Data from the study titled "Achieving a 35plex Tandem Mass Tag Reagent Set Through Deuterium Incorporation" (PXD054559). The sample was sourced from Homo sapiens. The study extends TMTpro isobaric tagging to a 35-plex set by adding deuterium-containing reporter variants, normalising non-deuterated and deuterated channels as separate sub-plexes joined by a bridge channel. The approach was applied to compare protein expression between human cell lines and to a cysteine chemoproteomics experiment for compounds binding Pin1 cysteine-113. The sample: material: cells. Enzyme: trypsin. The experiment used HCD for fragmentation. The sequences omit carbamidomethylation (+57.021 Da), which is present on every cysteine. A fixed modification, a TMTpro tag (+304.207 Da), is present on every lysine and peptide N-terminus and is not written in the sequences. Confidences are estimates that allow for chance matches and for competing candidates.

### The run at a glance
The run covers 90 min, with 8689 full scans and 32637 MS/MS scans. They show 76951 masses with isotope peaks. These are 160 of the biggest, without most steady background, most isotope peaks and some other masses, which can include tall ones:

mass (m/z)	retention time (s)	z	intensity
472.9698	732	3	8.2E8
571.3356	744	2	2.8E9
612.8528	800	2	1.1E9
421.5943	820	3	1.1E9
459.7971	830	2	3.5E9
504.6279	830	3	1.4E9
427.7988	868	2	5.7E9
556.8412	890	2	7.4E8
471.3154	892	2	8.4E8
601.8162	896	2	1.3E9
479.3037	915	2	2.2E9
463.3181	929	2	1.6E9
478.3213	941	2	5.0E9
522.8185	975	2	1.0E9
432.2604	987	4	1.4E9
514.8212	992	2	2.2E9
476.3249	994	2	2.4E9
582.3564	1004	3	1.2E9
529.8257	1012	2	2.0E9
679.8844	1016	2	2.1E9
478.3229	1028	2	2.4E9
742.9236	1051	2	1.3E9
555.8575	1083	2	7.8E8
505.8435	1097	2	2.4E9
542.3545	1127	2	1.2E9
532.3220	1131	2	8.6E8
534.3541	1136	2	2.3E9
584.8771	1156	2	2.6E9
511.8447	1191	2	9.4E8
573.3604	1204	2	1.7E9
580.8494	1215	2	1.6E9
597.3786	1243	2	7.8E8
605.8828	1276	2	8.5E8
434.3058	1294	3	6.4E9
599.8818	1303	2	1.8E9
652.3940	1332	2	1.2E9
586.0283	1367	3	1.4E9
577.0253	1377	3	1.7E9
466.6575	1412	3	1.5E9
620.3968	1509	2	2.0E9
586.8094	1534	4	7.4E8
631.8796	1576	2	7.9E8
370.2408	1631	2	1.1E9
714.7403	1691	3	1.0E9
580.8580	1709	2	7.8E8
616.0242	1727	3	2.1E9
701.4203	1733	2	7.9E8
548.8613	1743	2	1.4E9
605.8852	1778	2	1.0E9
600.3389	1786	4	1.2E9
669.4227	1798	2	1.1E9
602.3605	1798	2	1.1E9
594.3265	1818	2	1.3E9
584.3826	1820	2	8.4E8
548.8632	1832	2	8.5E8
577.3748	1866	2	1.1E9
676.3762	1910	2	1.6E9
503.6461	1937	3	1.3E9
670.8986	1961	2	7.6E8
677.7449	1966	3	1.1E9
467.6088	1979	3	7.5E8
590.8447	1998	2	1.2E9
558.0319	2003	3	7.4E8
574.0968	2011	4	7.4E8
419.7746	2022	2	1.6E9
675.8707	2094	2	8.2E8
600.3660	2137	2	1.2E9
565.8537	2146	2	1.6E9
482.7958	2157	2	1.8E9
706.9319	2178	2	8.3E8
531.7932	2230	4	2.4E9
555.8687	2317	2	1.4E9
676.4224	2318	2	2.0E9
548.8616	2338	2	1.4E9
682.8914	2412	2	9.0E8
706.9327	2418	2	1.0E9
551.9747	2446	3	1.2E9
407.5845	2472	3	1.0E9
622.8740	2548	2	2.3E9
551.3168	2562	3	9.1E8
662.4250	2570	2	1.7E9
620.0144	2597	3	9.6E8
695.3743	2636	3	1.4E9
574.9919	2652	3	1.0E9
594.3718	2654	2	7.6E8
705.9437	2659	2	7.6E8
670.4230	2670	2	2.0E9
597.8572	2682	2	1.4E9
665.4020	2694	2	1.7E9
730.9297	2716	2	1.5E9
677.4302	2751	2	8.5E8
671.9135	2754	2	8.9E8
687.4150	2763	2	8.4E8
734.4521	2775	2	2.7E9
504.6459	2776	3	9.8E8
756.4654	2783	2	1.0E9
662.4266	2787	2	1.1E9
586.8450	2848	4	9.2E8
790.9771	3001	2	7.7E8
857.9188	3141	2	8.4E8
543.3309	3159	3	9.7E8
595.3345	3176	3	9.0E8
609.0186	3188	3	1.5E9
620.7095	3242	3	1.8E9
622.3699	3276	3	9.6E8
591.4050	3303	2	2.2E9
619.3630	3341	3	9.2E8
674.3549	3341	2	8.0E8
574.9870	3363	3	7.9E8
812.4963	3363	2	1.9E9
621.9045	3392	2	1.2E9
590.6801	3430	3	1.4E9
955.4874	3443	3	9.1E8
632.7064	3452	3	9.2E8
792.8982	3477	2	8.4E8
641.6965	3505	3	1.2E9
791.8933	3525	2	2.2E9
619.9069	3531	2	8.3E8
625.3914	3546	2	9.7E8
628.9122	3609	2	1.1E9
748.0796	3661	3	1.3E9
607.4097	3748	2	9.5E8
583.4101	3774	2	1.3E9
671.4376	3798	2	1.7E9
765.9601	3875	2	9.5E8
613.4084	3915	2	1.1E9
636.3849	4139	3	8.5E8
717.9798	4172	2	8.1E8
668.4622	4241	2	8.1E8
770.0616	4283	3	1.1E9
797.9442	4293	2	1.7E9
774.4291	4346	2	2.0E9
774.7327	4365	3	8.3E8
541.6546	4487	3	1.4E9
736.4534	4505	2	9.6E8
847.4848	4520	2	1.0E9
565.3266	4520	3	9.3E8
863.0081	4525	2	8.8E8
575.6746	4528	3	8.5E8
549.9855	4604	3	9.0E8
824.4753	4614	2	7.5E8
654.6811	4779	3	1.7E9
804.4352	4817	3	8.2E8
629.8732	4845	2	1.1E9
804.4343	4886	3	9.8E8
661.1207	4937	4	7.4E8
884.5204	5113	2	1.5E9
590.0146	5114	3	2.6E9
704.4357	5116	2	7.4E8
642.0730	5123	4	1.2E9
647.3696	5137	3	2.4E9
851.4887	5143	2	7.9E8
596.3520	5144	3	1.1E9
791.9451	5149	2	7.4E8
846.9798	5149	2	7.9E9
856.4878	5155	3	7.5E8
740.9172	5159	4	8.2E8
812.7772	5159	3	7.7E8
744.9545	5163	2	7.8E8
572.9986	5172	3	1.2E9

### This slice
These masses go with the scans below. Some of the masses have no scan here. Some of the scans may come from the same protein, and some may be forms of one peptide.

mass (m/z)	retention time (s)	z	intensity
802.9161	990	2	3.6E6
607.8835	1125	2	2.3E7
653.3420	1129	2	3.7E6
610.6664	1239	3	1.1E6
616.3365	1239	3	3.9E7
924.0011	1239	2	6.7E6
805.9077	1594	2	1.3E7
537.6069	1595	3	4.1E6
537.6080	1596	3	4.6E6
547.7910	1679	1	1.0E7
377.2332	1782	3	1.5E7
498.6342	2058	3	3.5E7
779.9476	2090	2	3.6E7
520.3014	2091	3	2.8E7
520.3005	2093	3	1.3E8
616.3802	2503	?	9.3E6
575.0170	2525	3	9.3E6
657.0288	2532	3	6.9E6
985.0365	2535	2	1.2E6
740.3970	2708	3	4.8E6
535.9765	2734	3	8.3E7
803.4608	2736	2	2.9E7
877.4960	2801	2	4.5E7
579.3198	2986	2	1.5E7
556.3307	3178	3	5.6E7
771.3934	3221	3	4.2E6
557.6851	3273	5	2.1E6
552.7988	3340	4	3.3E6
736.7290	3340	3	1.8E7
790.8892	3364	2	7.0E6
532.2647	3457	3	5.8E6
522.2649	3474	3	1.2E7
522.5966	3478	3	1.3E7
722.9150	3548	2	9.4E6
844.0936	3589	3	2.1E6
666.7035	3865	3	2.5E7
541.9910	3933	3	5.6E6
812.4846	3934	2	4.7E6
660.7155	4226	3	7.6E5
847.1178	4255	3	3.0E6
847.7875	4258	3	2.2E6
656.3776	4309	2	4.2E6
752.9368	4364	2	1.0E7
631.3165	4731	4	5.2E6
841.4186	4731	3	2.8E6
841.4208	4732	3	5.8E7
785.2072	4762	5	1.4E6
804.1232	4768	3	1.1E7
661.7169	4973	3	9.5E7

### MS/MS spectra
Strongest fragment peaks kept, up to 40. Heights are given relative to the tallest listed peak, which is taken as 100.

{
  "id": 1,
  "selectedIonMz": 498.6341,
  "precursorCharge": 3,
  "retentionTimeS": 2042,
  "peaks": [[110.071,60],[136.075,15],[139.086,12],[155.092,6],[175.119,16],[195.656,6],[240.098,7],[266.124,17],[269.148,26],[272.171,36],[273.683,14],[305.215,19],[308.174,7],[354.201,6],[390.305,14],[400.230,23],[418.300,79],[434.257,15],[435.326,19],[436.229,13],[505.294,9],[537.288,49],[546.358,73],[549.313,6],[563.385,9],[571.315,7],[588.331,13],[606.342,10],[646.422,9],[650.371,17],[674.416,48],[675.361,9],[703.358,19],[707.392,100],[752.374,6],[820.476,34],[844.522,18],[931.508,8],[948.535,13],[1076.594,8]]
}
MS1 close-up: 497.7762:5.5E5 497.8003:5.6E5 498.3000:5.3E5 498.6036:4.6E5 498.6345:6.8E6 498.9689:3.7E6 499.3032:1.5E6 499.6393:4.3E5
Sequence: LQQLGLHQPR
Confidence in the match: very high, 99%
From: ATP-dependent RNA helicase DDX51 (DDX51, Q8N8A6)
Assignments: y(1) = 175.119, y(2) = 272.171, y(3) = 400.230, y(4) = 537.288, y(4)++ = 269.148, y(5) = 650.371, y(6) = 707.392, y(6)++ = 354.201, y(7) = 820.476, y(8) = 948.535, y(9) = 1076.594, b(1) = 418.300, b(2) = 546.358, b(3) = 674.416, b(5) = 844.522, y(8)-NH3 = 931.508, a(1) = 390.305, a(3) = 646.422, int HQ = 266.124, int GLH = 308.174, int GLHQ = 436.229, imm. H = 110.071, tag ion = 305.215

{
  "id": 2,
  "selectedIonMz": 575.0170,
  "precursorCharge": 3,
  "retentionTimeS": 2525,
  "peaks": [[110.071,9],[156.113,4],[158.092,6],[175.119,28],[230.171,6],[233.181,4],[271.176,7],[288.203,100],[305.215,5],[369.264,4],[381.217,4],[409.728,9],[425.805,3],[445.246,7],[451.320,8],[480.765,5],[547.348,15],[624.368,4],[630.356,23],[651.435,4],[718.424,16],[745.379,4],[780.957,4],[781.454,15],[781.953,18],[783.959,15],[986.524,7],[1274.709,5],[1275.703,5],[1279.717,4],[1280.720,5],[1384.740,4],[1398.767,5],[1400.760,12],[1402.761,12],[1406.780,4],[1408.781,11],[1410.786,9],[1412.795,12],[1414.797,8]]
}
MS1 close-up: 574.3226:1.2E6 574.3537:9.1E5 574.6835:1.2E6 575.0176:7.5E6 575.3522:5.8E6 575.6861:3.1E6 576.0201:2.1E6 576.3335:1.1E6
Sequence: KLQDLNDLR
Confidence in the match: very high, 99%
From: Protein Hook homolog 1 (HOOK1, Q9UJC3)
Assignments: y(1) = 175.119, y(2) = 288.203, y(5) = 630.356, y(6) = 745.379, y(8) = 986.524, b(1)++ = 369.264, b(2)++ = 425.805, b(4)++ = 547.348, b(7)++ = 718.424, y(1)-NH3 = 158.092, y(2)-NH3 = 271.176, tag ion = 305.215

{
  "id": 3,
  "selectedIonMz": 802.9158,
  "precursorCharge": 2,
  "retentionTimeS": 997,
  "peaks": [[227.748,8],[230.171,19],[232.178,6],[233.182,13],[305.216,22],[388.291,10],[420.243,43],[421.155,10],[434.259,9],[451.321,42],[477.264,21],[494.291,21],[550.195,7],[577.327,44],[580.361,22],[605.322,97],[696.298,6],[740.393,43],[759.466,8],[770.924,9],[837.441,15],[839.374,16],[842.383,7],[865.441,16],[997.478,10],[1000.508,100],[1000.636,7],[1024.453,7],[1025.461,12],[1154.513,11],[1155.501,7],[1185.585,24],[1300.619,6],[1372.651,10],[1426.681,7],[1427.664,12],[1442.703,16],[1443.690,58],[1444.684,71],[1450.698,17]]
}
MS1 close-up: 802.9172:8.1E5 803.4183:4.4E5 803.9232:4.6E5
Sequence: DGQPYCEK
Confidence in the match: very high, 99%
From: Paxillin (PXN, P49023)
Assignments: y(1) = 451.321, y(2) = 580.361, y(3) = 740.393, y(5) = 1000.508, y(7) = 1185.585, b(1) = 420.243, b(2) = 477.264, b(3) = 605.322, b(5) = 865.441, b(6) = 1025.461, b(7) = 1154.513, a(3) = 577.327, a(5) = 837.441, a(6) = 997.478, int PYC = 421.155, int PYCE = 550.195, tag ion = 305.216

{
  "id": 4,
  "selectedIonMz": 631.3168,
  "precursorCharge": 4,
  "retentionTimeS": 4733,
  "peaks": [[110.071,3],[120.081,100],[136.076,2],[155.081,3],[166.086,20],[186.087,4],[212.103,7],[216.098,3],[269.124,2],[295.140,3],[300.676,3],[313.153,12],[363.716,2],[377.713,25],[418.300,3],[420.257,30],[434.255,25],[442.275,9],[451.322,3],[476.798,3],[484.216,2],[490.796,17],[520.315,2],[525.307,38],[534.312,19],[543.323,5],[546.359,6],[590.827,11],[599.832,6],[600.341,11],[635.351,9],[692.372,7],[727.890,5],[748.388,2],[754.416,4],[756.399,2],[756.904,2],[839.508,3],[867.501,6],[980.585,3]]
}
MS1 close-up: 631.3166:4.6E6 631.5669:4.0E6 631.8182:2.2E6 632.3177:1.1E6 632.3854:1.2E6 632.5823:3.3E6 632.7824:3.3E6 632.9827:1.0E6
Sequence: HTGPGILSMANAGPNTNGSQFF
Confidence in the match: very high, 99%
From: Peptidyl-prolyl cis-trans isomerase A (PPIA, P62937)
Assignments: y(1) = 166.086, y(2) = 313.153, b(1) = 442.275, b(2) = 543.323, b(3) = 600.341, b(3)++ = 300.676, b(5) = 754.416, b(5)++ = 377.713, b(6) = 867.501, b(6)++ = 434.255, b(7) = 980.585, b(7)++ = 490.796, b(8)++ = 534.312, b(9)++ = 599.832, b(10)++ = 635.351, b(11)++ = 692.372, b(12)++ = 727.890, b(13)++ = 756.399, b(2)-H2O = 525.307, b(9)-H2O++ = 590.827, a(6) = 839.508, int GP = 155.081, int AN = 186.087, int PN = 212.103, int NT = 216.098, int GPN = 269.124, int PNTNG = 484.216, imm. H = 110.071, imm. F = 120.081, b(13)++ 13C = 756.904

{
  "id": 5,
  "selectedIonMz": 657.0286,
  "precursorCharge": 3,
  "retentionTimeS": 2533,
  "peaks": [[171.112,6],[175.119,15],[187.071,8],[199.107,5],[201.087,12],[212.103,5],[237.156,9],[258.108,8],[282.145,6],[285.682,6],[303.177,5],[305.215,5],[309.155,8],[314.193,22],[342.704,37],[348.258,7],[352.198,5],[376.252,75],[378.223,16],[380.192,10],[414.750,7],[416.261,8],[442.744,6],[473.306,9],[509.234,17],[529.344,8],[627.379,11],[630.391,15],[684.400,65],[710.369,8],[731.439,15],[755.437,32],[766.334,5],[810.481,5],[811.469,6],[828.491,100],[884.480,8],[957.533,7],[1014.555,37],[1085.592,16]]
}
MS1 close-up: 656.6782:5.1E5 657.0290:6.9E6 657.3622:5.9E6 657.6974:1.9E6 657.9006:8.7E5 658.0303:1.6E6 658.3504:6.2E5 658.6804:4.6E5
Sequence: APPGGAEAGEPTTLLQR
Confidence in the match: very high, 99%
From: DNA-binding protein RFX5 (RFX5, P48382)
Assignments: y(1) = 175.119, y(2) = 303.177, y(3) = 416.261, y(4) = 529.344, y(5) = 630.391, y(6) = 731.439, y(7) = 828.491, y(7)++ = 414.750, y(8) = 957.533, y(9) = 1014.555, y(10) = 1085.592, b(1) = 376.252, b(2) = 473.306, b(4) = 627.379, b(5) = 684.400, b(6) = 755.437, b(7) = 884.480, y(7)-H2O = 810.481, y(7)-NH3 = 811.469, a(1) = 348.258, int PT-CO = 171.112, int GE = 187.071, int PT = 199.107, int AE = 201.087, int PGG = 212.103, int GAE = 258.108, int PPGG = 309.155, int PPGGA = 380.192, int PPGGAE = 509.234, tag ion = 305.215

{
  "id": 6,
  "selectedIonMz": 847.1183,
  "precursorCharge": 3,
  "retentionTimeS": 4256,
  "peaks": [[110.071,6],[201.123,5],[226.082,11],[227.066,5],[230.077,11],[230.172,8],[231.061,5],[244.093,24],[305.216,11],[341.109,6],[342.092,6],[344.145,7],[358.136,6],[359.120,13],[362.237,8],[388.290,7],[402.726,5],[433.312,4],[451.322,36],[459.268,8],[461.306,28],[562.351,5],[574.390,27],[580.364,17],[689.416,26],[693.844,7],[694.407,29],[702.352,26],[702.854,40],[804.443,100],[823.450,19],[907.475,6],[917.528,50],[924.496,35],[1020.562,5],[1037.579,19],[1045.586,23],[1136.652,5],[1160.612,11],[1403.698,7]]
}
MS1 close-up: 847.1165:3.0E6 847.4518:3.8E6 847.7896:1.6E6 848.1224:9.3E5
Sequence: GVLDDLQDNEVLTENEK
Confidence in the match: very high, 99%
From: Caspase recruitment domain-containing protein 8 (CARD8, Q9Y2G2)
Assignments: y(1) = 451.322, y(2) = 580.364, y(3) = 694.407, y(4) = 823.450, y(5) = 924.496, y(6) = 1037.579, y(7) = 1136.652, b(1) = 362.237, b(2) = 461.306, b(3) = 574.390, b(4) = 689.416, b(5) = 804.443, b(6) = 917.528, b(7) = 1045.586, b(8) = 1160.612, b(10) = 1403.698, y(2)-H2O = 562.351, y(5)-NH3 = 907.475, y(6)-NH3 = 1020.562, a(2) = 433.312, int DN = 230.077, int DD = 231.061, int QD = 244.093, int DNE-H2O = 341.109, int LDD = 344.145, int QDN = 358.136, int DNE = 359.120, tag ion = 305.216

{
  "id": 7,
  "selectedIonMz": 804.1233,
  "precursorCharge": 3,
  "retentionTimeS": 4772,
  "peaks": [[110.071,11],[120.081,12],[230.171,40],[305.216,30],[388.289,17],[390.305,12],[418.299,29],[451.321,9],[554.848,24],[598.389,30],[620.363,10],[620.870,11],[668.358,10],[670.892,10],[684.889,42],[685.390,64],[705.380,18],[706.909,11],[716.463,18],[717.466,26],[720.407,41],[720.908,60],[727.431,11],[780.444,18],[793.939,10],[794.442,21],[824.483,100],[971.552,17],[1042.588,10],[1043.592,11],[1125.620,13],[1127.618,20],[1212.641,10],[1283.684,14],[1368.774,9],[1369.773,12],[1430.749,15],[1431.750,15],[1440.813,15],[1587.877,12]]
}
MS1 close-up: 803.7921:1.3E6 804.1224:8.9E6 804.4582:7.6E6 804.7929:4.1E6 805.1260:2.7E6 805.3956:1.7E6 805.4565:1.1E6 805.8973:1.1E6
Sequence: IKEEMEAFPEKF
Confidence in the match: very high, 99%
From: Proteasome assembly chaperone 4 (PSMG4, Q5JS54)
Assignments: y(2) = 598.389, y(3) = 727.431, y(4) = 824.483, y(5) = 971.552, y(6) = 1042.588, b(1) = 418.299, b(4)++ = 554.848, b(5)++ = 620.363, b(6) = 1368.774, b(6)++ = 684.889, b(7)++ = 720.407, b(8)++ = 793.939, a(1) = 390.305, imm. F = 120.081, tag ion = 305.216, b(5)++ 13C = 620.870, b(6)++ 13C = 685.390, b(7)++ 13C = 720.908, y(6) 13C = 1043.592, b(6) 13C = 1369.773

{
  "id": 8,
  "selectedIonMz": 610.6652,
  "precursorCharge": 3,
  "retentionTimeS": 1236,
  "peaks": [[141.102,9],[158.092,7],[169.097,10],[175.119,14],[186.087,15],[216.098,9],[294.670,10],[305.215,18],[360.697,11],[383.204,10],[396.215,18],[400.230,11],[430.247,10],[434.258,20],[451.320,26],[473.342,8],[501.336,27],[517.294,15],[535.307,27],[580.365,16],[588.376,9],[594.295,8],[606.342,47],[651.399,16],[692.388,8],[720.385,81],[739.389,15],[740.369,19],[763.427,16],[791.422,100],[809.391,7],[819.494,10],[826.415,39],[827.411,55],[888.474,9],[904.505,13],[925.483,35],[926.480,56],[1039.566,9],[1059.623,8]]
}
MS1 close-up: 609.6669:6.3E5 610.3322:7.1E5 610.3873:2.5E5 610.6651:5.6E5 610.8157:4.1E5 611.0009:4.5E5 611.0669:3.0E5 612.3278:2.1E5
Sequence: ETANAIVSQQ[-17.0265]TPQR
Confidence in the match: very low, 30%
Other candidates: ETANAIVSQ[-17.0265]QTPQR (very low, 5%); none of these (moderate, 65%)
These differ only in where the modification sits.
From: Replication factor C subunit 3 (RFC3, P40938), if the peptide is right
Assignments (best match): y(1) = 175.119, y(3) = 400.230, y(6) = 740.369, b(1) = 434.258, b(2) = 535.307, b(3) = 606.342, b(4) = 720.385, b(5) = 791.422, b(6) = 904.505, y(1)-NH3 = 158.092, y(3)-NH3 = 383.204, y(5)-H2O = 594.295, y(7)-H2O = 809.391, b(2)-H2O = 517.294, a(4) = 692.388, a(5) = 763.427, int AN = 186.087, int SQ = 216.098, tag ion = 305.215

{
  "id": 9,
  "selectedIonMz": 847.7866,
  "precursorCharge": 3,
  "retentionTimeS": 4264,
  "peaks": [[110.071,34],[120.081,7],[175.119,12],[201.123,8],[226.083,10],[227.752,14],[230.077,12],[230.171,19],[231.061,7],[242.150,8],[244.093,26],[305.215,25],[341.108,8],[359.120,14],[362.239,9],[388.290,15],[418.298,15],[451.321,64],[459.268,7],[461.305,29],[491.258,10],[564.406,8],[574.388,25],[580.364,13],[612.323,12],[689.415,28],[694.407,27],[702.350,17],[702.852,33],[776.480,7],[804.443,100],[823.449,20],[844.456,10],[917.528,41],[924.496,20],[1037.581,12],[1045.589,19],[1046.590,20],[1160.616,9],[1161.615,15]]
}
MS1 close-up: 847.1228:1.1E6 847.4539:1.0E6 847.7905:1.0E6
Sequence: GVLDDLQDNEVLTENEK via the M+2 peak
Confidence in the match: very high, 99%
From: Caspase recruitment domain-containing protein 8 (CARD8, Q9Y2G2)
Assignments: y(1) = 451.321, y(2) = 580.364, y(3) = 694.407, y(4) = 823.449, y(5) = 924.496, y(6) = 1037.581, b(1) = 362.239, b(2) = 461.305, b(3) = 574.388, b(4) = 689.415, b(5) = 804.443, b(6) = 917.528, b(7) = 1045.589, b(8) = 1160.616, int DN = 230.077, int DD = 231.061, int LQ = 242.150, int QD = 244.093, int DNE-H2O = 341.108, int DNE = 359.120, tag ion = 305.215, b(7) 13C = 1046.590, b(8) 13C = 1161.615

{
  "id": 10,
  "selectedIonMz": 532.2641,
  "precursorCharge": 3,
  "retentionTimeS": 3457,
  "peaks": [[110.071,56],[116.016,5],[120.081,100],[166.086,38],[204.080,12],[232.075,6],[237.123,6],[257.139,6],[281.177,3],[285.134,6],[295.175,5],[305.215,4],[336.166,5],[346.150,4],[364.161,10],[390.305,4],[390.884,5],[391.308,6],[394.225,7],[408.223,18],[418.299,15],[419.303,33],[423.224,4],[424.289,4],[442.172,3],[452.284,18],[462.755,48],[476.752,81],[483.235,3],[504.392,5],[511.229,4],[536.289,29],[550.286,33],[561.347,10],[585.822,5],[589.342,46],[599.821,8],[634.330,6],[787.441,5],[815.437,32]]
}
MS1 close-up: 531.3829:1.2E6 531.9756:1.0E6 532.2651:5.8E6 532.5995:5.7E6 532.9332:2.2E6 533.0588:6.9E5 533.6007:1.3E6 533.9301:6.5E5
Sequence: FHPEHFVCAF
Confidence in the match: very high, 99%
From: Paxillin (PXN, P49023) (or a close relative)
Assignments: y(1) = 166.086, y(2) = 237.123, b(1) = 452.284, b(2) = 589.342, b(2)++ = 295.175, b(4) = 815.437, b(4)++ = 408.223, b(5)++ = 476.752, b(6)++ = 550.286, b(7)++ = 599.821, a(1) = 424.289, a(2) = 561.347, a(4) = 787.441, int CA-CO = 204.080, int CA = 232.075, int HF-CO = 257.139, int HF = 285.134, int HPE-H2O = 346.150, int HPE = 364.161, int PEHF = 511.229, imm. H = 110.071, imm. F = 120.081, tag ion = 305.215

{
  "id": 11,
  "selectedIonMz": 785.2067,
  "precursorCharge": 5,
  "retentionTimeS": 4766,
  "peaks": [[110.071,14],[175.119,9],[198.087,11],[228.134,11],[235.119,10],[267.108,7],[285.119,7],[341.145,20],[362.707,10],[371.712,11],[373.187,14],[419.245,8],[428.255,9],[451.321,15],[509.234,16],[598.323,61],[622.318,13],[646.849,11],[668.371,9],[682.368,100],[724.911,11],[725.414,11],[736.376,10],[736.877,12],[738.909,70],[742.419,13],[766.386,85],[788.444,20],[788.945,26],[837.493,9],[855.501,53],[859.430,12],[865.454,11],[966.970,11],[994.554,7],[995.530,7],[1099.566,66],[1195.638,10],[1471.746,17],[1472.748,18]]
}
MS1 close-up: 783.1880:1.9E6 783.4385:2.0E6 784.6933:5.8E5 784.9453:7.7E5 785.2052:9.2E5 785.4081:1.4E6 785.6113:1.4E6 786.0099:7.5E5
Sequence: AQHTLPQDPAIVQSSLGSASASPFQPHVPYSPFR
Confidence in the match: high, 90%
From: Protein LSM14 homolog B (LSM14B, Q9BX40)
Assignments: y(1) = 175.119, y(3) = 419.245, y(6) = 766.386, y(7) = 865.454, y(9) = 1099.566, y(12) = 1471.746, y(12)++ = 736.376, b(4) = 742.419, b(4)++ = 371.712, b(5) = 855.501, b(5)++ = 428.255, b(8) = 1195.638, b(8)++ = 598.323, b(9)++ = 646.849, b(10)++ = 682.368, b(11)++ = 738.909, b(12)++ = 788.444, b(4)-H2O++ = 362.707, b(5)-H2O = 837.493, int VQ = 228.134, int PH = 235.119, int PQD = 341.145, int PFQ = 373.187, int PQDPA = 509.234, int PQDPAI = 622.318, imm. H = 110.071, y(12)++ 13C = 736.877, b(12)++ 13C = 788.945, y(12) 13C = 1472.748

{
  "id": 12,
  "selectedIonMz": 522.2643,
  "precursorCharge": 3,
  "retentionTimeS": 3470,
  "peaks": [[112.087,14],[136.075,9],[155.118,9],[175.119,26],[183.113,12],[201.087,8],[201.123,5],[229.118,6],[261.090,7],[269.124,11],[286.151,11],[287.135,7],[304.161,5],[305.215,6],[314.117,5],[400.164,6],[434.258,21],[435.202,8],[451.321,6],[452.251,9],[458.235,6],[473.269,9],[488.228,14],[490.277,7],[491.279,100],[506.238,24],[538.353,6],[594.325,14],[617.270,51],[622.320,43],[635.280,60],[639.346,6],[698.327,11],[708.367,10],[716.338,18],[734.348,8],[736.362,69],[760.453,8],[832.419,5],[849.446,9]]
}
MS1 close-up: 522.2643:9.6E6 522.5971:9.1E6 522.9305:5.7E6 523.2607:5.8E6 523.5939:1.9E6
Sequence: EGMNIVE[-18.0106]AMER
Confidence in the match: moderate, 75%
Other candidates: EGMNIVEAME[-18.0106]R (very low, 5%); none of these (very low, 20%)
These differ only in where the modification sits.
From: Peptidyl-prolyl cis-trans isomerase A (PPIA, P62937), if the peptide is right
Assignments (best match): y(1) = 175.119, y(2) = 304.161, y(3) = 435.202, y(4) = 506.238, y(5) = 617.270, y(6) = 716.338, b(1) = 434.258, b(2) = 491.279, b(3) = 622.320, b(4) = 736.362, b(5) = 849.446, y(2)-H2O = 286.151, y(2)-NH3 = 287.135, y(4)-H2O = 488.228, y(6)-H2O = 698.327, b(2)-H2O = 473.269, b(5)-NH3 = 832.419, a(3) = 594.325, a(4) = 708.367, int ME = 261.090, int E[-18.0106]AM = 314.117, imm. R-NH3 = 112.087, tag ion = 305.215

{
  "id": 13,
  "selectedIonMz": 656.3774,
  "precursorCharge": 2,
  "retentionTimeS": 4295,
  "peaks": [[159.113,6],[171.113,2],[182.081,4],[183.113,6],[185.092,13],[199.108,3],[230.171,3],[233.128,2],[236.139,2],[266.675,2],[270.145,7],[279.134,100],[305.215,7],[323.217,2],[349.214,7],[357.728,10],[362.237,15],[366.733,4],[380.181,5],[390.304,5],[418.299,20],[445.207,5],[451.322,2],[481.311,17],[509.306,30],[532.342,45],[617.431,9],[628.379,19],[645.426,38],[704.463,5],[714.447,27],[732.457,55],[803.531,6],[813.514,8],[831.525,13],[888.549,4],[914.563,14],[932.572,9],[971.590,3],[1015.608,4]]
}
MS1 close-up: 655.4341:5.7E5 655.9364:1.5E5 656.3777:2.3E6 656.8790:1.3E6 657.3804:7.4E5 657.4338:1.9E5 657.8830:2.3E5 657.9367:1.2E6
Sequence: LNLSVTTPY
Confidence in the match: very high, 99%
From: DNA-directed RNA polymerase II subunit RPB1 (POLR2A, P24928)
Assignments: y(1) = 182.081, y(2) = 279.134, y(3) = 380.181, b(1) = 418.299, b(2) = 532.342, b(3) = 645.426, b(4) = 732.457, b(5) = 831.525, b(6) = 932.572, b(4)-H2O = 714.447, b(5)-H2O = 813.514, b(6)-H2O = 914.563, b(7)-H2O = 1015.608, a(1) = 390.304, a(3) = 617.431, a(4) = 704.463, a(5) = 803.531, int TP-CO = 171.113, int TP = 199.108, tag ion = 305.215

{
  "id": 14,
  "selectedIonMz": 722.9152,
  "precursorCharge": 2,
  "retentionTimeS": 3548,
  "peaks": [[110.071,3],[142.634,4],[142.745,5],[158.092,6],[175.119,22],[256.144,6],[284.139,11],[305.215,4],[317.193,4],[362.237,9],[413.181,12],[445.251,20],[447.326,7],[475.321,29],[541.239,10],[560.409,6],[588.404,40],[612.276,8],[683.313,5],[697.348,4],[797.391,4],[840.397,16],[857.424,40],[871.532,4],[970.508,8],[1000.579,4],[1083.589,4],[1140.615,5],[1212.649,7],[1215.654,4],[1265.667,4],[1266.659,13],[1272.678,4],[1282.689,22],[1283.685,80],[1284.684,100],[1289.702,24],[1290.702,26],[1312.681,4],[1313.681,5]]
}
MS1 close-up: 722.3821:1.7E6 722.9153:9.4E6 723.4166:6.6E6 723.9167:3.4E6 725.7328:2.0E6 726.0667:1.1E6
Sequence: GLIPWEQAAR
Confidence in the match: very high, 99%
From: Epiplakin (EPPK1, P58107)
Assignments: y(1) = 175.119, y(3) = 317.193, y(4) = 445.251, y(7) = 857.424, y(8) = 970.508, y(9) = 1083.589, b(1) = 362.237, b(2) = 475.321, b(3) = 588.404, b(5) = 871.532, b(6) = 1000.579, y(1)-NH3 = 158.092, y(7)-NH3 = 840.397, a(2) = 447.326, a(3) = 560.409, int PWE = 413.181, int PWEQ = 541.239, int PWEQA = 612.276, int PWEQAA = 683.313, tag ion = 305.215

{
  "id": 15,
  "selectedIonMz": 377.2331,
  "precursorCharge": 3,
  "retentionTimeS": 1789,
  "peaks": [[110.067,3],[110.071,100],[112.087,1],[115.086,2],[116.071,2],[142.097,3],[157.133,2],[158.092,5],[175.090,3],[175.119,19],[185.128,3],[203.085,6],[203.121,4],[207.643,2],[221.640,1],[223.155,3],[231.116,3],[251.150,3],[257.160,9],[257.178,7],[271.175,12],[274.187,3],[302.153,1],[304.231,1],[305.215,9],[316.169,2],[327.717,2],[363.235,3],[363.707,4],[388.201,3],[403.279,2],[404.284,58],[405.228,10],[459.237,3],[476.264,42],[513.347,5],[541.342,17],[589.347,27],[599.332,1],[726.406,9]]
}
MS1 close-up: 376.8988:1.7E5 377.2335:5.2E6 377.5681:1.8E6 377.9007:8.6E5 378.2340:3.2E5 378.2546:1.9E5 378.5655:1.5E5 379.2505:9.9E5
Sequence: VHLAMVR
Confidence in the match: very high, 99%
From: Eukaryotic elongation factor 2 kinase (EEF2K, O00418)
Assignments: y(1) = 175.119, y(2) = 274.187, y(3) = 405.228, y(3)++ = 203.121, y(4) = 476.264, y(5) = 589.347, y(6) = 726.406, y(6)++ = 363.707, b(1) = 404.284, b(2) = 541.342, b(2)++ = 271.175, b(3)++ = 327.717, b(4)++ = 363.235, y(1)-NH3 = 158.092, y(2)-NH3 = 257.160, y(3)-NH3 = 388.201, y(4)-NH3 = 459.237, a(2) = 513.347, int LA-CO = 157.133, int AM-CO = 175.090, int LA = 185.128, int AM = 203.085, int HL-CO = 223.155, int MV = 231.116, int HL = 251.150, int AMV = 302.153, int LAM = 316.169, imm. H = 110.071, imm. R-NH3 = 112.087, tag ion = 305.215

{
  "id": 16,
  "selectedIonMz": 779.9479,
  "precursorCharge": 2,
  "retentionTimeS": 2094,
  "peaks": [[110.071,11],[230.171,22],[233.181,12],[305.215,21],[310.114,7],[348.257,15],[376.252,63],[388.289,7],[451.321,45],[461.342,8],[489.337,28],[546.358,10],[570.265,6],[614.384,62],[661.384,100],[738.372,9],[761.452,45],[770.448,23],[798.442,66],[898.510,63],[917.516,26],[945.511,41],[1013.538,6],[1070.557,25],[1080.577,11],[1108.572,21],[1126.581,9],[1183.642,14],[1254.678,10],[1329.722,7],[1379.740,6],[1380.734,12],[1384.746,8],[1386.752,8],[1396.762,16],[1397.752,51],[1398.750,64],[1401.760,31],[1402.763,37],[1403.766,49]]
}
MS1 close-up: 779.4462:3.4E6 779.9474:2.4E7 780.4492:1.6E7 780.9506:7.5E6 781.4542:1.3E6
Sequence: AIGDHFYK
Confidence in the match: very high, 99%
From: Protein phosphatase 1G (PPM1G, O15355)
Assignments: y(1) = 451.321, y(2) = 614.384, y(3) = 761.452, y(4) = 898.510, y(5) = 1013.538, y(6) = 1070.557, y(7) = 1183.642, b(1) = 376.252, b(2) = 489.337, b(3) = 546.358, b(4) = 661.384, b(5) = 798.442, b(6) = 945.511, b(7) = 1108.572, a(1) = 348.257, a(2) = 461.342, a(5) = 770.448, a(6) = 917.516, a(7) = 1080.577, int GDH = 310.114, imm. H = 110.071, tag ion = 305.215

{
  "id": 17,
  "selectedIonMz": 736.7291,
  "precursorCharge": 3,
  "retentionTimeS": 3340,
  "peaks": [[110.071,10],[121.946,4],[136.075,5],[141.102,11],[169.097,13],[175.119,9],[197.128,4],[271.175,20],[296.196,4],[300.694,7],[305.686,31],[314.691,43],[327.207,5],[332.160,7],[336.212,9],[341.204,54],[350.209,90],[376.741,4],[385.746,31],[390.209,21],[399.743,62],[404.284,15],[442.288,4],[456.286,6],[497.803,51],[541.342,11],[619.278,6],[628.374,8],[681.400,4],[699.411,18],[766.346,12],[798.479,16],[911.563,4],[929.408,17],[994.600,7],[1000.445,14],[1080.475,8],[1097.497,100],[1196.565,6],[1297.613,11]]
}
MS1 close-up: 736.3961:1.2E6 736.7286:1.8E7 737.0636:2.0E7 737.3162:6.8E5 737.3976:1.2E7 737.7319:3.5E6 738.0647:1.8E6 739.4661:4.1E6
Sequence: VHSAVITVPAYFNDSQR
Confidence in the match: very high, 99%
From: Heat shock-related 70 kDa protein 2 (HSPA2, P54652)
Assignments: y(1) = 175.119, y(3) = 390.209, y(5) = 619.278, y(6) = 766.346, y(7) = 929.408, y(8) = 1000.445, y(9) = 1097.497, y(10) = 1196.565, y(11) = 1297.613, b(1) = 404.284, b(2) = 541.342, b(2)++ = 271.175, b(3) = 628.374, b(3)++ = 314.691, b(4) = 699.411, b(4)++ = 350.209, b(5) = 798.479, b(5)++ = 399.743, b(6) = 911.563, b(6)++ = 456.286, y(9)-NH3 = 1080.475, b(3)-H2O++ = 305.686, b(4)-H2O = 681.400, b(4)-H2O++ = 341.204, b(7)-H2O = 994.600, b(7)-H2O++ = 497.803, int PA-CO = 141.102, int PA = 169.097, int VP = 197.128, int PAY = 332.160, imm. H = 110.071, imm. Y = 136.075

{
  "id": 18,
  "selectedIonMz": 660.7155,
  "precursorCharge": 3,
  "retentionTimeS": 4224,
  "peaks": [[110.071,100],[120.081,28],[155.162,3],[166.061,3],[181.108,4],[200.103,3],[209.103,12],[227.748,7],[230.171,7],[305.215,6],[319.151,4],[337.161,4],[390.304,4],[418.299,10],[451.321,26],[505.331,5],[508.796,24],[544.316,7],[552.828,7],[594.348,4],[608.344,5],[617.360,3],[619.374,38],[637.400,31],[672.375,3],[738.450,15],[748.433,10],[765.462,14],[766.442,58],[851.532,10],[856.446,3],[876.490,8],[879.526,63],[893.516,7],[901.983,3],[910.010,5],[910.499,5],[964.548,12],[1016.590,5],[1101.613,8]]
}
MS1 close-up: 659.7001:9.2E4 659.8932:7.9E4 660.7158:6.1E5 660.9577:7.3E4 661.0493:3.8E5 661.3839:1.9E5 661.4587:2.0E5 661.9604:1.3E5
Sequence: LSNFLHAQQWK
Confidence in the match: very high, 99%
From: Eukaryotic elongation factor 2 kinase (EEF2K, O00418)
Assignments: y(1) = 451.321, y(2) = 637.400, y(3) = 765.462, y(4) = 893.516, y(5) = 964.548, y(6) = 1101.613, b(1) = 418.299, b(2) = 505.331, b(3) = 619.374, b(4) = 766.442, b(5) = 879.526, b(6) = 1016.590, b(6)++ = 508.796, b(7)++ = 544.316, b(8)++ = 608.344, b(9)++ = 672.375, y(4)-NH3 = 876.490, b(4)-H2O = 748.433, a(1) = 390.304, a(4) = 738.450, a(5) = 851.532, int HA-CO = 181.108, int AQ = 200.103, int HA = 209.103, int HAQ = 337.161, imm. H = 110.071, imm. F = 120.081, tag ion = 305.215

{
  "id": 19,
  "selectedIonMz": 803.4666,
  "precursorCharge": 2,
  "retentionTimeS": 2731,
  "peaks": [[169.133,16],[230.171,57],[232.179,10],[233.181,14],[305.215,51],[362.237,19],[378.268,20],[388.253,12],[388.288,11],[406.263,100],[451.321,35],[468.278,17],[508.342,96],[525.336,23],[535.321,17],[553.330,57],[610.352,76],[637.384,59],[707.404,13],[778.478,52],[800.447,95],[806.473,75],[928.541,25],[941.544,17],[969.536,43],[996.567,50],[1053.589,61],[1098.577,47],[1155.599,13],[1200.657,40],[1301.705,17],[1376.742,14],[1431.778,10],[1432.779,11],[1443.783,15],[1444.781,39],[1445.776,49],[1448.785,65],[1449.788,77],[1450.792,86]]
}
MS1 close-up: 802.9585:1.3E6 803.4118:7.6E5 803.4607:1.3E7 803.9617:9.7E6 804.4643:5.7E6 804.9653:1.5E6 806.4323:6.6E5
Sequence: TFGPVYEGK
Confidence in the match: high, 90%
From: ATP-dependent RNA helicase DDX50 (DDX50, Q9BQ39)
Assignments: y(1) = 451.321, y(2) = 508.342, y(3) = 637.384, y(4) = 800.447, y(6) = 996.567, y(7) = 1053.589, y(8) = 1200.657, b(1) = 406.263, b(2) = 553.330, b(3) = 610.352, b(4) = 707.404, b(5) = 806.473, b(6) = 969.536, b(7) = 1098.577, b(8) = 1155.599, b(2)-H2O = 535.321, a(1) = 378.268, a(2) = 525.336, a(5) = 778.478, a(6) = 941.544, tag ion = 305.215

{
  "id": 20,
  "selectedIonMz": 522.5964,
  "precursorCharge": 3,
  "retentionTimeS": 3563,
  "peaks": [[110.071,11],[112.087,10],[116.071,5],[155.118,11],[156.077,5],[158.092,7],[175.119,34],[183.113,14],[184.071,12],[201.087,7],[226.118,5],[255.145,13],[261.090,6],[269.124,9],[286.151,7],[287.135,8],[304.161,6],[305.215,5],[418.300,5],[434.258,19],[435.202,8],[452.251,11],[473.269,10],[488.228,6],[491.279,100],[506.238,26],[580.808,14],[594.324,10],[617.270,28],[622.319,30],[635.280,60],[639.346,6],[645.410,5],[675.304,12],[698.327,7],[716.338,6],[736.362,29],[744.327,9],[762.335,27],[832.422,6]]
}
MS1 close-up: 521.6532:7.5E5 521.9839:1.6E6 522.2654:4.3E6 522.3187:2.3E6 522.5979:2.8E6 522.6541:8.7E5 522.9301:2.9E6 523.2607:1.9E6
Sequence: no peptide assigned

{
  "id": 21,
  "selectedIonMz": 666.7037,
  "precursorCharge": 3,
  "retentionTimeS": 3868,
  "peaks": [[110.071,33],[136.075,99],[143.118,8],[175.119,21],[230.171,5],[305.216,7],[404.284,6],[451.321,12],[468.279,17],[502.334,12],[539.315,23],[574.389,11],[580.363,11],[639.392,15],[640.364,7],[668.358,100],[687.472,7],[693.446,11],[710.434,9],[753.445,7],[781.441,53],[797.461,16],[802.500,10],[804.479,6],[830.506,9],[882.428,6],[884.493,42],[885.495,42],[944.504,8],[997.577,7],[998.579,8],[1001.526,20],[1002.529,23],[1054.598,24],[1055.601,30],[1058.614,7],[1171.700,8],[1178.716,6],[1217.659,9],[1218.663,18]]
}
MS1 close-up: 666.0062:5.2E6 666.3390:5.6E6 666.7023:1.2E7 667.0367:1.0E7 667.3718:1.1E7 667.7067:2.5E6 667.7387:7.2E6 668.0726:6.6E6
Sequence: YAEIYGISSAHTLLR
Confidence in the match: very high, 99%
From: Alpha-aminoadipic semialdehyde synthase, mitochondrial (AASS, Q9UDR5)
Assignments: y(1) = 175.119, y(4) = 502.334, y(5) = 639.392, y(6) = 710.434, y(7) = 797.461, y(8) = 884.493, y(9) = 997.577, y(10) = 1054.598, y(11) = 1217.659, b(1) = 468.279, b(2) = 539.315, b(3) = 668.358, b(4) = 781.441, b(5) = 944.504, b(6) = 1001.526, a(3) = 640.364, a(4) = 753.445, imm. H = 110.071, imm. Y = 136.075, tag ion = 305.216, y(8) 13C = 885.495, b(6) 13C = 1002.529, y(10) 13C = 1055.601

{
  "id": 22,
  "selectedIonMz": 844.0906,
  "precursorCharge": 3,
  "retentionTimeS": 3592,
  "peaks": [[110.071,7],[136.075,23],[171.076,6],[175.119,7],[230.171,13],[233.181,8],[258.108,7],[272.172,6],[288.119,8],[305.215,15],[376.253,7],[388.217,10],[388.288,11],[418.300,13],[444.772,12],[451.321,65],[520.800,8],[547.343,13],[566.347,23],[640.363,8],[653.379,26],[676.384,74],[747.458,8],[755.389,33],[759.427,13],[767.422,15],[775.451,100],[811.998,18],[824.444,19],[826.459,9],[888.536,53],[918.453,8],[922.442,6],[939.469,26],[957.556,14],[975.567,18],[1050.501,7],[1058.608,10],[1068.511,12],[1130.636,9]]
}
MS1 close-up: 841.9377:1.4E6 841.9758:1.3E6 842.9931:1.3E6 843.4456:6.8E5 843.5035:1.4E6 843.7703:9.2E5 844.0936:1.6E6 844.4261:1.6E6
Sequence: LEEVLSTEGAEEN[+0.9840]GNSDK
Confidence in the match: very high, 99%
From: Protein phosphatase 1G (PPM1G, O15355)
Assignments: y(1) = 451.321, y(2) = 566.347, y(3) = 653.379, y(4) = 767.422, y(5) = 824.444, y(6) = 939.469, y(7) = 1068.511, b(1) = 418.300, b(2) = 547.343, b(3) = 676.384, b(4) = 775.451, b(5) = 888.536, b(6) = 975.567, y(6)-NH3 = 922.442, y(7)-H2O = 1050.501, b(6)-H2O = 957.556, b(7)-H2O = 1058.608, a(4) = 747.458, int EGA = 258.108, int TEG = 288.119, tag ion = 305.215

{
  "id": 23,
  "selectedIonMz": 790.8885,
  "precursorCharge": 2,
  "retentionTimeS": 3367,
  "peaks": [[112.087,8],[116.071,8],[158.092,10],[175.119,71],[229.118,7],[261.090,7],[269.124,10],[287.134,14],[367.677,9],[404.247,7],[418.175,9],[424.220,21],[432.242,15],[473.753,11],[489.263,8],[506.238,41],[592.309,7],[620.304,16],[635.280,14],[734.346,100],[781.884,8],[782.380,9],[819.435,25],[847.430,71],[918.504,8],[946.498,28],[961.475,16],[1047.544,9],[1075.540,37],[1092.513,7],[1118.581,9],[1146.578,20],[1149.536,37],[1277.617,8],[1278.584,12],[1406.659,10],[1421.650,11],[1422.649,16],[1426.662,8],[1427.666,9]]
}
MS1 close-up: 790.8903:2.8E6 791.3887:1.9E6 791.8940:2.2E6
Sequence: E[-18.0106]GM[+15.9949]NIVEAMER
Confidence in the match: high, 85%
Other candidates: none of these (very low, 15%)
From: Peptidyl-prolyl cis-trans isomerase A (PPIA, P62937)
Assignments: y(1) = 175.119, y(4) = 506.238, y(5) = 635.280, y(6)++ = 367.677, y(7)++ = 424.220, y(8) = 961.475, b(3) = 620.304, b(4) = 734.346, b(5) = 847.430, b(6) = 946.498, b(7) = 1075.540, b(8) = 1146.578, b(9) = 1277.617, b(10) = 1406.659, y(1)-NH3 = 158.092, y(2)-NH3 = 287.134, y(3)-NH3 = 418.175, a(3) = 592.309, a(5) = 819.435, a(6) = 918.504, a(7) = 1047.544, a(8) = 1118.581, p-H2O++ = 781.884, p-NH3++ = 782.380, int VE = 229.118, int ME = 261.090, imm. R-NH3 = 112.087

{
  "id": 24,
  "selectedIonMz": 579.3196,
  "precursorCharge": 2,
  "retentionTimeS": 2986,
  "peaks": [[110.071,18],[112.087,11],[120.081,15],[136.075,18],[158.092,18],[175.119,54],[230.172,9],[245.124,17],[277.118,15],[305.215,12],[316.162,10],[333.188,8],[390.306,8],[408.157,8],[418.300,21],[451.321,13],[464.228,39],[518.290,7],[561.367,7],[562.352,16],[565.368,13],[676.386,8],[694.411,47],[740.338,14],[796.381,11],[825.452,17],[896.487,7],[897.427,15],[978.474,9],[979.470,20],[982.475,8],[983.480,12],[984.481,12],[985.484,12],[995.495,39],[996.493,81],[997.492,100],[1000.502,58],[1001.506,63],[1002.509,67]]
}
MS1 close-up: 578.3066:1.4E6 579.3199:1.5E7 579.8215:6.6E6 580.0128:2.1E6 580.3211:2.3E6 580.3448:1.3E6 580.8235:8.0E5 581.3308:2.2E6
Sequence: LFEMASR
Confidence in the match: very high, 99%
From: Ribosomal RNA processing protein 1 homolog A (RRP1, P56182)
Assignments: y(1) = 175.119, y(3) = 333.188, y(4) = 464.228, y(6) = 740.338, b(1) = 418.300, b(2) = 565.368, b(3) = 694.411, b(4) = 825.452, b(5) = 896.487, y(1)-NH3 = 158.092, y(2)-NH3 = 245.124, y(3)-NH3 = 316.162, a(1) = 390.306, int FEM = 408.157, imm. R-NH3 = 112.087, imm. F = 120.081, tag ion = 305.215

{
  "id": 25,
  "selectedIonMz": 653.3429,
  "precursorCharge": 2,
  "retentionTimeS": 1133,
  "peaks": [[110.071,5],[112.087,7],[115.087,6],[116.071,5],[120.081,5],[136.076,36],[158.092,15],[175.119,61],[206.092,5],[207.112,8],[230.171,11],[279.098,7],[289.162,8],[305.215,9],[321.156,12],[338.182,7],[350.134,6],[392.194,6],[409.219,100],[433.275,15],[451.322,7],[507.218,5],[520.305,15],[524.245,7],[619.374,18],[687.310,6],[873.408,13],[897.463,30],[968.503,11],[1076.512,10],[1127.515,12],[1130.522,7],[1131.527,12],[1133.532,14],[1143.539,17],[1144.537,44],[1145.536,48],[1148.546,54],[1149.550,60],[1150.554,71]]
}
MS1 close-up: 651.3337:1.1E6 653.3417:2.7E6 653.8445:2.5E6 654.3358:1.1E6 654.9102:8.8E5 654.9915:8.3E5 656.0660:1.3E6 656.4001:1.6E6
Sequence: QSVYDAYR
Confidence in the match: very high, 99%
From: DNA-binding protein RFX5 (RFX5, P48382)
Assignments: y(1) = 175.119, y(2) = 338.182, y(3) = 409.219, y(4) = 524.245, y(5) = 687.310, y(7) = 873.408, b(1) = 433.275, b(2) = 520.305, b(3) = 619.374, b(5) = 897.463, b(6) = 968.503, y(1)-NH3 = 158.092, y(2)-NH3 = 321.156, y(3)-NH3 = 392.194, y(4)-NH3 = 507.218, int YD = 279.098, int YDA = 350.134, imm. R-NH3 = 112.087, imm. Y = 136.076, tag ion = 305.215

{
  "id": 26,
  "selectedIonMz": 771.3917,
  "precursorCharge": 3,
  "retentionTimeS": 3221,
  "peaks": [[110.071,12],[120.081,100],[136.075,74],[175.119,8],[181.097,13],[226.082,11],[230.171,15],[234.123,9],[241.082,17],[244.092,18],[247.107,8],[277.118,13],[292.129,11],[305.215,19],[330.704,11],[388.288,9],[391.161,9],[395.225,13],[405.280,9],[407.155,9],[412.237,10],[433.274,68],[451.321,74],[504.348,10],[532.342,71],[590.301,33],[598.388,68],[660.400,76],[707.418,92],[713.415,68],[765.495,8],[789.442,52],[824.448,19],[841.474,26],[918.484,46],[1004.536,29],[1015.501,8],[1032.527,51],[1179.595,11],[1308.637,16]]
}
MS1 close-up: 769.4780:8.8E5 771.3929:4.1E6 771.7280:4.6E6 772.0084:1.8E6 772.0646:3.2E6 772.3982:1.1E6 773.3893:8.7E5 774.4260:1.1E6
Sequence: QVQEENFEYQDFK
Confidence in the match: very high, 99%
From: Kinesin-like protein KIF14 (KIF14, Q15058)
Assignments: y(1) = 451.321, y(2) = 598.388, y(3) = 713.415, y(4) = 841.474, y(5) = 1004.536, b(1) = 433.274, b(2) = 532.342, b(3) = 660.400, b(4) = 789.442, b(5) = 918.484, b(6) = 1032.527, b(7) = 1179.595, b(8) = 1308.637, y(4)-NH3 = 824.448, y(4)-H2O++ = 412.237, b(6)-NH3 = 1015.501, a(1) = 405.280, a(2) = 504.348, int EN-H2O = 226.082, int EN = 244.092, int FE = 277.118, int YQ = 292.129, int ENF = 391.161, int YQD = 407.155, imm. F = 120.081, imm. Y = 136.075, tag ion = 305.215

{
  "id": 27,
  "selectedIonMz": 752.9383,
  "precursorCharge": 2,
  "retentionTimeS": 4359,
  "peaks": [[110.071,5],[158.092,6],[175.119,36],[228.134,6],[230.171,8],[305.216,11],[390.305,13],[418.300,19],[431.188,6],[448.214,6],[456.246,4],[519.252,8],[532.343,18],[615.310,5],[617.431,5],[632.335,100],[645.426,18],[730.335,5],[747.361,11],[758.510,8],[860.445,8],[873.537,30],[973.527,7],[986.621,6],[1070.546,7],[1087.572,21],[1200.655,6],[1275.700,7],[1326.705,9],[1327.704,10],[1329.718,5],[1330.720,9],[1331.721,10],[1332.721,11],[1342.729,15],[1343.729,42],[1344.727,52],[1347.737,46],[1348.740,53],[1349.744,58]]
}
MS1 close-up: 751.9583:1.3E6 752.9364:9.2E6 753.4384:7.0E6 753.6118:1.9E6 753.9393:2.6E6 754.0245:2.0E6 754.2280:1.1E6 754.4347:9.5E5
Sequence: INLIDLAGSER
Confidence in the match: very high, 99%
From: Kinesin-like protein KIF14 (KIF14, Q15058)
Assignments: y(1) = 175.119, y(4) = 448.214, y(5) = 519.252, y(6) = 632.335, y(7) = 747.361, y(8) = 860.445, y(9) = 973.527, y(10) = 1087.572, b(1) = 418.300, b(2) = 532.343, b(3) = 645.426, b(4) = 758.510, b(5) = 873.537, b(6) = 986.621, y(1)-NH3 = 158.092, y(4)-NH3 = 431.188, y(6)-NH3 = 615.310, y(7)-NH3 = 730.335, y(10)-NH3 = 1070.546, a(1) = 390.305, a(3) = 617.431, int NL = 228.134, int NLID = 456.246, tag ion = 305.216

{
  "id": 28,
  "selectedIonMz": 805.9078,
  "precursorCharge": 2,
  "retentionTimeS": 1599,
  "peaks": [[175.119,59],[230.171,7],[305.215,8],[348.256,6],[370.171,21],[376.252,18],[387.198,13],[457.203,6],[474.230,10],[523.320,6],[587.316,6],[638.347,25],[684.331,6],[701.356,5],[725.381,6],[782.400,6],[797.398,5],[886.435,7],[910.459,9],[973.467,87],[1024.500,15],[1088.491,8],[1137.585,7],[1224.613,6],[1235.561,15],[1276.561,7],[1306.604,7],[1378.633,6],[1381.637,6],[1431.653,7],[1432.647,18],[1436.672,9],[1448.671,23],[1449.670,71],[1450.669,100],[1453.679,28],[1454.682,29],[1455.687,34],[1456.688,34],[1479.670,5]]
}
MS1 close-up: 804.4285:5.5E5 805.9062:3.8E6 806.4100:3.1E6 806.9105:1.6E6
Sequence: AFDSGQNLSPDR
Confidence in the match: very high, 99%
From: Eukaryotic elongation factor 2 kinase (EEF2K, O00418)
Assignments: y(1) = 175.119, y(3) = 387.198, y(4) = 474.230, y(5) = 587.316, y(6) = 701.356, y(8) = 886.435, y(9) = 973.467, y(10) = 1088.491, y(11) = 1235.561, b(1) = 376.252, b(2) = 523.320, b(3) = 638.347, b(4) = 725.381, b(5) = 782.400, b(6) = 910.459, b(7) = 1024.500, b(8) = 1137.585, b(9) = 1224.613, y(3)-NH3 = 370.171, y(4)-NH3 = 457.203, y(6)-NH3 = 684.331, a(1) = 348.256, p-NH3++ = 797.398, tag ion = 305.215

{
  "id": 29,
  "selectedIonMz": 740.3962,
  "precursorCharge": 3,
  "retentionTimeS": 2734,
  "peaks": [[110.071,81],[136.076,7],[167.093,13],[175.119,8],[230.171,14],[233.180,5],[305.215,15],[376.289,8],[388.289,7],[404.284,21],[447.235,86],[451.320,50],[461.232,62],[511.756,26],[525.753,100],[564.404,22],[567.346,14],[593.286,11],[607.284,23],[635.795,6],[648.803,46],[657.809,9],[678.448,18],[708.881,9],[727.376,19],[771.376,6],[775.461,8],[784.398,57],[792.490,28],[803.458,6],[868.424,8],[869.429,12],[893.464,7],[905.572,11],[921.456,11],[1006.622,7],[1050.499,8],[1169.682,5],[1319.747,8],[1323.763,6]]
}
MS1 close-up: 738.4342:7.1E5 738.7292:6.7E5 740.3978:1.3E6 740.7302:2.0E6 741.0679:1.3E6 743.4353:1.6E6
Sequence: VYCGHEYTINNLK
Confidence in the match: very high, 99%
From: Hydroxyacylglutathione hydrolase, mitochondrial (HAGH, Q16775)
Assignments: y(1) = 451.320, y(2) = 564.404, y(3) = 678.448, y(4) = 792.490, y(5) = 905.572, y(6) = 1006.622, y(7) = 1169.682, b(1) = 404.284, b(2) = 567.346, b(3) = 727.376, b(4) = 784.398, b(5) = 921.456, b(5)++ = 461.232, b(6) = 1050.499, b(6)++ = 525.753, b(7)++ = 607.284, b(8)++ = 657.809, b(10)++ = 771.376, y(4)-NH3 = 775.461, b(8)-H2O++ = 648.803, a(1) = 376.289, a(5) = 893.464, imm. H = 110.071, imm. Y = 136.076, tag ion = 305.215

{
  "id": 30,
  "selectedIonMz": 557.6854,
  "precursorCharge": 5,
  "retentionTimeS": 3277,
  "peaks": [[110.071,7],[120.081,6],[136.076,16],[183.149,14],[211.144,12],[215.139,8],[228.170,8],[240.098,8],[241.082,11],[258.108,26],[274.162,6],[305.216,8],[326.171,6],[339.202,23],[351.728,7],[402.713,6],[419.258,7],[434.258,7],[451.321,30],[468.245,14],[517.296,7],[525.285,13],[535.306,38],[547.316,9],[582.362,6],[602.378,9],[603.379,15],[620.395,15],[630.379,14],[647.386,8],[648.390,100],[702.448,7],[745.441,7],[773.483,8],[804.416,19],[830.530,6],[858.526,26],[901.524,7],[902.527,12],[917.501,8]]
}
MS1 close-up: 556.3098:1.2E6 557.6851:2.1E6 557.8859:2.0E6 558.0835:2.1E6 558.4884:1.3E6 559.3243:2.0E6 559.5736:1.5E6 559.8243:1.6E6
Sequence: NQQEIPSYLNDEPPEGSMK
Confidence in the match: high, 90%
From: Transmembrane protein 263 (TMEM263, Q8WUH6)
Assignments: y(1) = 451.321, y(2) = 582.362, y(7)++ = 525.285, b(1) = 419.258, b(2) = 547.316, b(4) = 804.416, b(5) = 917.501, y(6)-NH3++ = 468.245, a(3) = 647.386, imm. Y = 136.076, tag ion = 305.216

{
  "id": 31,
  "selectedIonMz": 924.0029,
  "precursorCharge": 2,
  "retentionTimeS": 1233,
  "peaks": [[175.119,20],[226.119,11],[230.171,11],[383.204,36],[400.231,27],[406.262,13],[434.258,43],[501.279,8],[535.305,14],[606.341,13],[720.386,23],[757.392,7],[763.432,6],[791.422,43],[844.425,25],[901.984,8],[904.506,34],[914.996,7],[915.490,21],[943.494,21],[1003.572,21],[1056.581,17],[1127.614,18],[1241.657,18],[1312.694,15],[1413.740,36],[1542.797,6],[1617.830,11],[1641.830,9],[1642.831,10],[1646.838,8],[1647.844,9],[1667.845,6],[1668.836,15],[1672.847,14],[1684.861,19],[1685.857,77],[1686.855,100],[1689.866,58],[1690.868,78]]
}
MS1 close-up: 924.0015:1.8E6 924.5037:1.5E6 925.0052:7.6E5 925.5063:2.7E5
Sequence: ETANAIVSQQTPQR
Confidence in the match: very high, 99%
From: Replication factor C subunit 3 (RFC3, P40938)
Assignments: y(1) = 175.119, y(3) = 400.231, y(4) = 501.279, y(6) = 757.392, y(7) = 844.425, y(8) = 943.494, y(9) = 1056.581, y(10) = 1127.614, y(11) = 1241.657, y(12) = 1312.694, y(13) = 1413.740, b(1) = 434.258, b(2) = 535.305, b(3) = 606.341, b(4) = 720.386, b(5) = 791.422, b(6) = 904.506, b(7) = 1003.572, y(3)-NH3 = 383.204, a(1) = 406.262, a(5) = 763.432, p-H2O++ = 914.996, p-NH3++ = 915.490, int PQ = 226.119

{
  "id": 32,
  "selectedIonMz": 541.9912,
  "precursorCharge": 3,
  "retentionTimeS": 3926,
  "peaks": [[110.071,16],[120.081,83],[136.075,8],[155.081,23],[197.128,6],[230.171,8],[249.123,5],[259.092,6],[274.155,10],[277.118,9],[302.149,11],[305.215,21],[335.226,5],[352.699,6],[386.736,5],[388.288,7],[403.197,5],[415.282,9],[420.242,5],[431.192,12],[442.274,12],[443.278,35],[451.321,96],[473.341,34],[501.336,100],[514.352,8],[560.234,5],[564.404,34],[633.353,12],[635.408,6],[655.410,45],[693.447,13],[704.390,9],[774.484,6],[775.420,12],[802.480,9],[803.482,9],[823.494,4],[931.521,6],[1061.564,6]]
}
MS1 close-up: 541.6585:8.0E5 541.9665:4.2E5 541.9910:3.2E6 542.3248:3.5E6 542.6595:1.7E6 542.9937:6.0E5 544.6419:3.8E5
Sequence: PVPGFEELK
Confidence in the match: very high, 99%
From: Protein farnesyltransferase subunit beta (FNTB, P49356)
Assignments: y(1) = 451.321, y(2) = 564.404, y(3) = 693.447, b(2) = 501.336, b(4) = 655.410, b(5) = 802.480, b(6) = 931.521, a(2) = 473.341, a(5) = 774.484, int PG = 155.081, int VP = 197.128, int FE-CO = 249.123, int EE = 259.092, int FE = 277.118, int PGF = 302.149, int PGFE = 431.192, int PGFEE = 560.234, imm. F = 120.081, tag ion = 305.215, b(5) 13C = 803.482

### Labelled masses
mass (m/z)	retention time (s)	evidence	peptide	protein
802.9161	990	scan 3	DGQPYCEK	PXN
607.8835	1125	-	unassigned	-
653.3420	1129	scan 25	QSVYDAYR	RFX5
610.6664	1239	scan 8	ETANAIVSQQ[-17.0265]TPQR (only a guess)	RFC3, if the peptide is right
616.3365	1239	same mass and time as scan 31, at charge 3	ETANAIVSQQTPQR	RFC3
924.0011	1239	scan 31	ETANAIVSQQTPQR	RFC3
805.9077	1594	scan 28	AFDSGQNLSPDR	EEF2K
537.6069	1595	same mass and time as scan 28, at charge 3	AFDSGQNLSPDR	EEF2K
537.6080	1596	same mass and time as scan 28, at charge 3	AFDSGQNLSPDR	EEF2K
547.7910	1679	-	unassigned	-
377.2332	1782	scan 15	VHLAMVR	EEF2K
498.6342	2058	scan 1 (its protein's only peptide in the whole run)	LQQLGLHQPR	DDX51 (rests on one peptide)
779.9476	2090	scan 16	AIGDHFYK	PPM1G
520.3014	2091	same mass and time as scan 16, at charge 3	AIGDHFYK	PPM1G
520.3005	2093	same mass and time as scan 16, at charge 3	AIGDHFYK	PPM1G
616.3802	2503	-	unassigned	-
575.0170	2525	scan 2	KLQDLNDLR	HOOK1
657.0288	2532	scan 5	APPGGAEAGEPTTLLQR	RFX5
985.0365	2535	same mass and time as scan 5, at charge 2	APPGGAEAGEPTTLLQR	RFX5
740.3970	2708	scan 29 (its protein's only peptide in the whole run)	VYCGHEYTINNLK	HAGH (rests on one peptide)
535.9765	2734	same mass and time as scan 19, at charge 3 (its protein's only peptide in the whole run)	TFGPVYEGK	DDX50 (rests on one peptide)
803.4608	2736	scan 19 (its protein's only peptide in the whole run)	TFGPVYEGK	DDX50 (rests on one peptide)
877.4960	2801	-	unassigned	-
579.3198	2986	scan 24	LFEMASR	RRP1
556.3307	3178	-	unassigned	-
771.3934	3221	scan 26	QVQEENFEYQDFK	KIF14
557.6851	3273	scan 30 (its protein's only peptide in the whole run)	NQQEIPSYLNDEPPEGSMK	TMEM263 (rests on one peptide)
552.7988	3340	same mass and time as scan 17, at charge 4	VHSAVITVPAYFNDSQR	HSPA2
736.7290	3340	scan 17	VHSAVITVPAYFNDSQR	HSPA2
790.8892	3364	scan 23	E[-18.0106]GM[+15.9949]NIVEAMER	PPIA
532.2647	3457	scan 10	FHPEHFVCAF	PXN (or a close relative)
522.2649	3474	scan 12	EGMNIVE[-18.0106]AMER (uncertain)	PPIA, if the peptide is right
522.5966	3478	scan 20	unassigned	-
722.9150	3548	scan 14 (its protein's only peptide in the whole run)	GLIPWEQAAR	EPPK1 (rests on one peptide)
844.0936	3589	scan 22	LEEVLSTEGAEEN[+0.9840]GNSDK	PPM1G
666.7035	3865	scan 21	YAEIYGISSAHTLLR	AASS
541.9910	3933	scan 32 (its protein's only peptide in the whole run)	PVPGFEELK	FNTB (rests on one peptide)
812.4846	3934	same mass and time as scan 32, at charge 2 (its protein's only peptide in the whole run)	PVPGFEELK	FNTB (rests on one peptide)
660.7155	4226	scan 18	LSNFLHAQQWK	EEF2K
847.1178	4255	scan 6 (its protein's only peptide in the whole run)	GVLDDLQDNEVLTENEK	CARD8 (rests on one peptide)
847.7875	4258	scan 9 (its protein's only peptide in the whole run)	GVLDDLQDNEVLTENEK via the M+2 peak	CARD8 (rests on one peptide)
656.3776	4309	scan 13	LNLSVTTPY	POLR2A
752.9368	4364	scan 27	INLIDLAGSER	KIF14
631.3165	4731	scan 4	HTGPGILSMANAGPNTNGSQFF	PPIA
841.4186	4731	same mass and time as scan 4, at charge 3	HTGPGILSMANAGPNTNGSQFF	PPIA
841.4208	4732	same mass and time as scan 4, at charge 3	HTGPGILSMANAGPNTNGSQFF	PPIA
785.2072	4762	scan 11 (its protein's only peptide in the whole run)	AQHTLPQDPAIVQSSLGSASASPFQPHVPYSPFR	LSM14B (rests on one peptide)
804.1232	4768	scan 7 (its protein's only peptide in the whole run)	IKEEMEAFPEKF	PSMG4 (rests on one peptide)
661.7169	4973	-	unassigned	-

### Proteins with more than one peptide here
- Scans 3 and 10: 2 peptides of Paxillin (PXN, P49023). These scans cover residues 400-407 and 554-563 of its 591 residues. 1 of the peptides could also come from a close relative.
- Scans 4 and 23: 2 peptides of Peptidyl-prolyl cis-trans isomerase A (PPIA, P62937). These scans cover residues 92-113 and 134-144 of its 165 residues. Scan 12 may belong here too.
- Scans 5 and 25: 2 peptides of DNA-binding protein RFX5 (RFX5, P48382). These scans cover residues 17-33 and 111-118 of its 616 residues.
- Scans 15, 18 and 28: 3 peptides of Eukaryotic elongation factor 2 kinase (EEF2K, O00418). These scans cover residues 152-162, 526-532 and 619-630 of its 725 residues.
- Scans 16 and 22: 2 peptides of Protein phosphatase 1G (PPM1G, O15355). These scans cover residues 399-406 and 522-539 of its 546 residues.
- Scans 26 and 27: 2 peptides of Kinesin-like protein KIF14 (KIF14, Q15058). These scans cover residues 599-609 and 1482-1494 of its 1648 residues.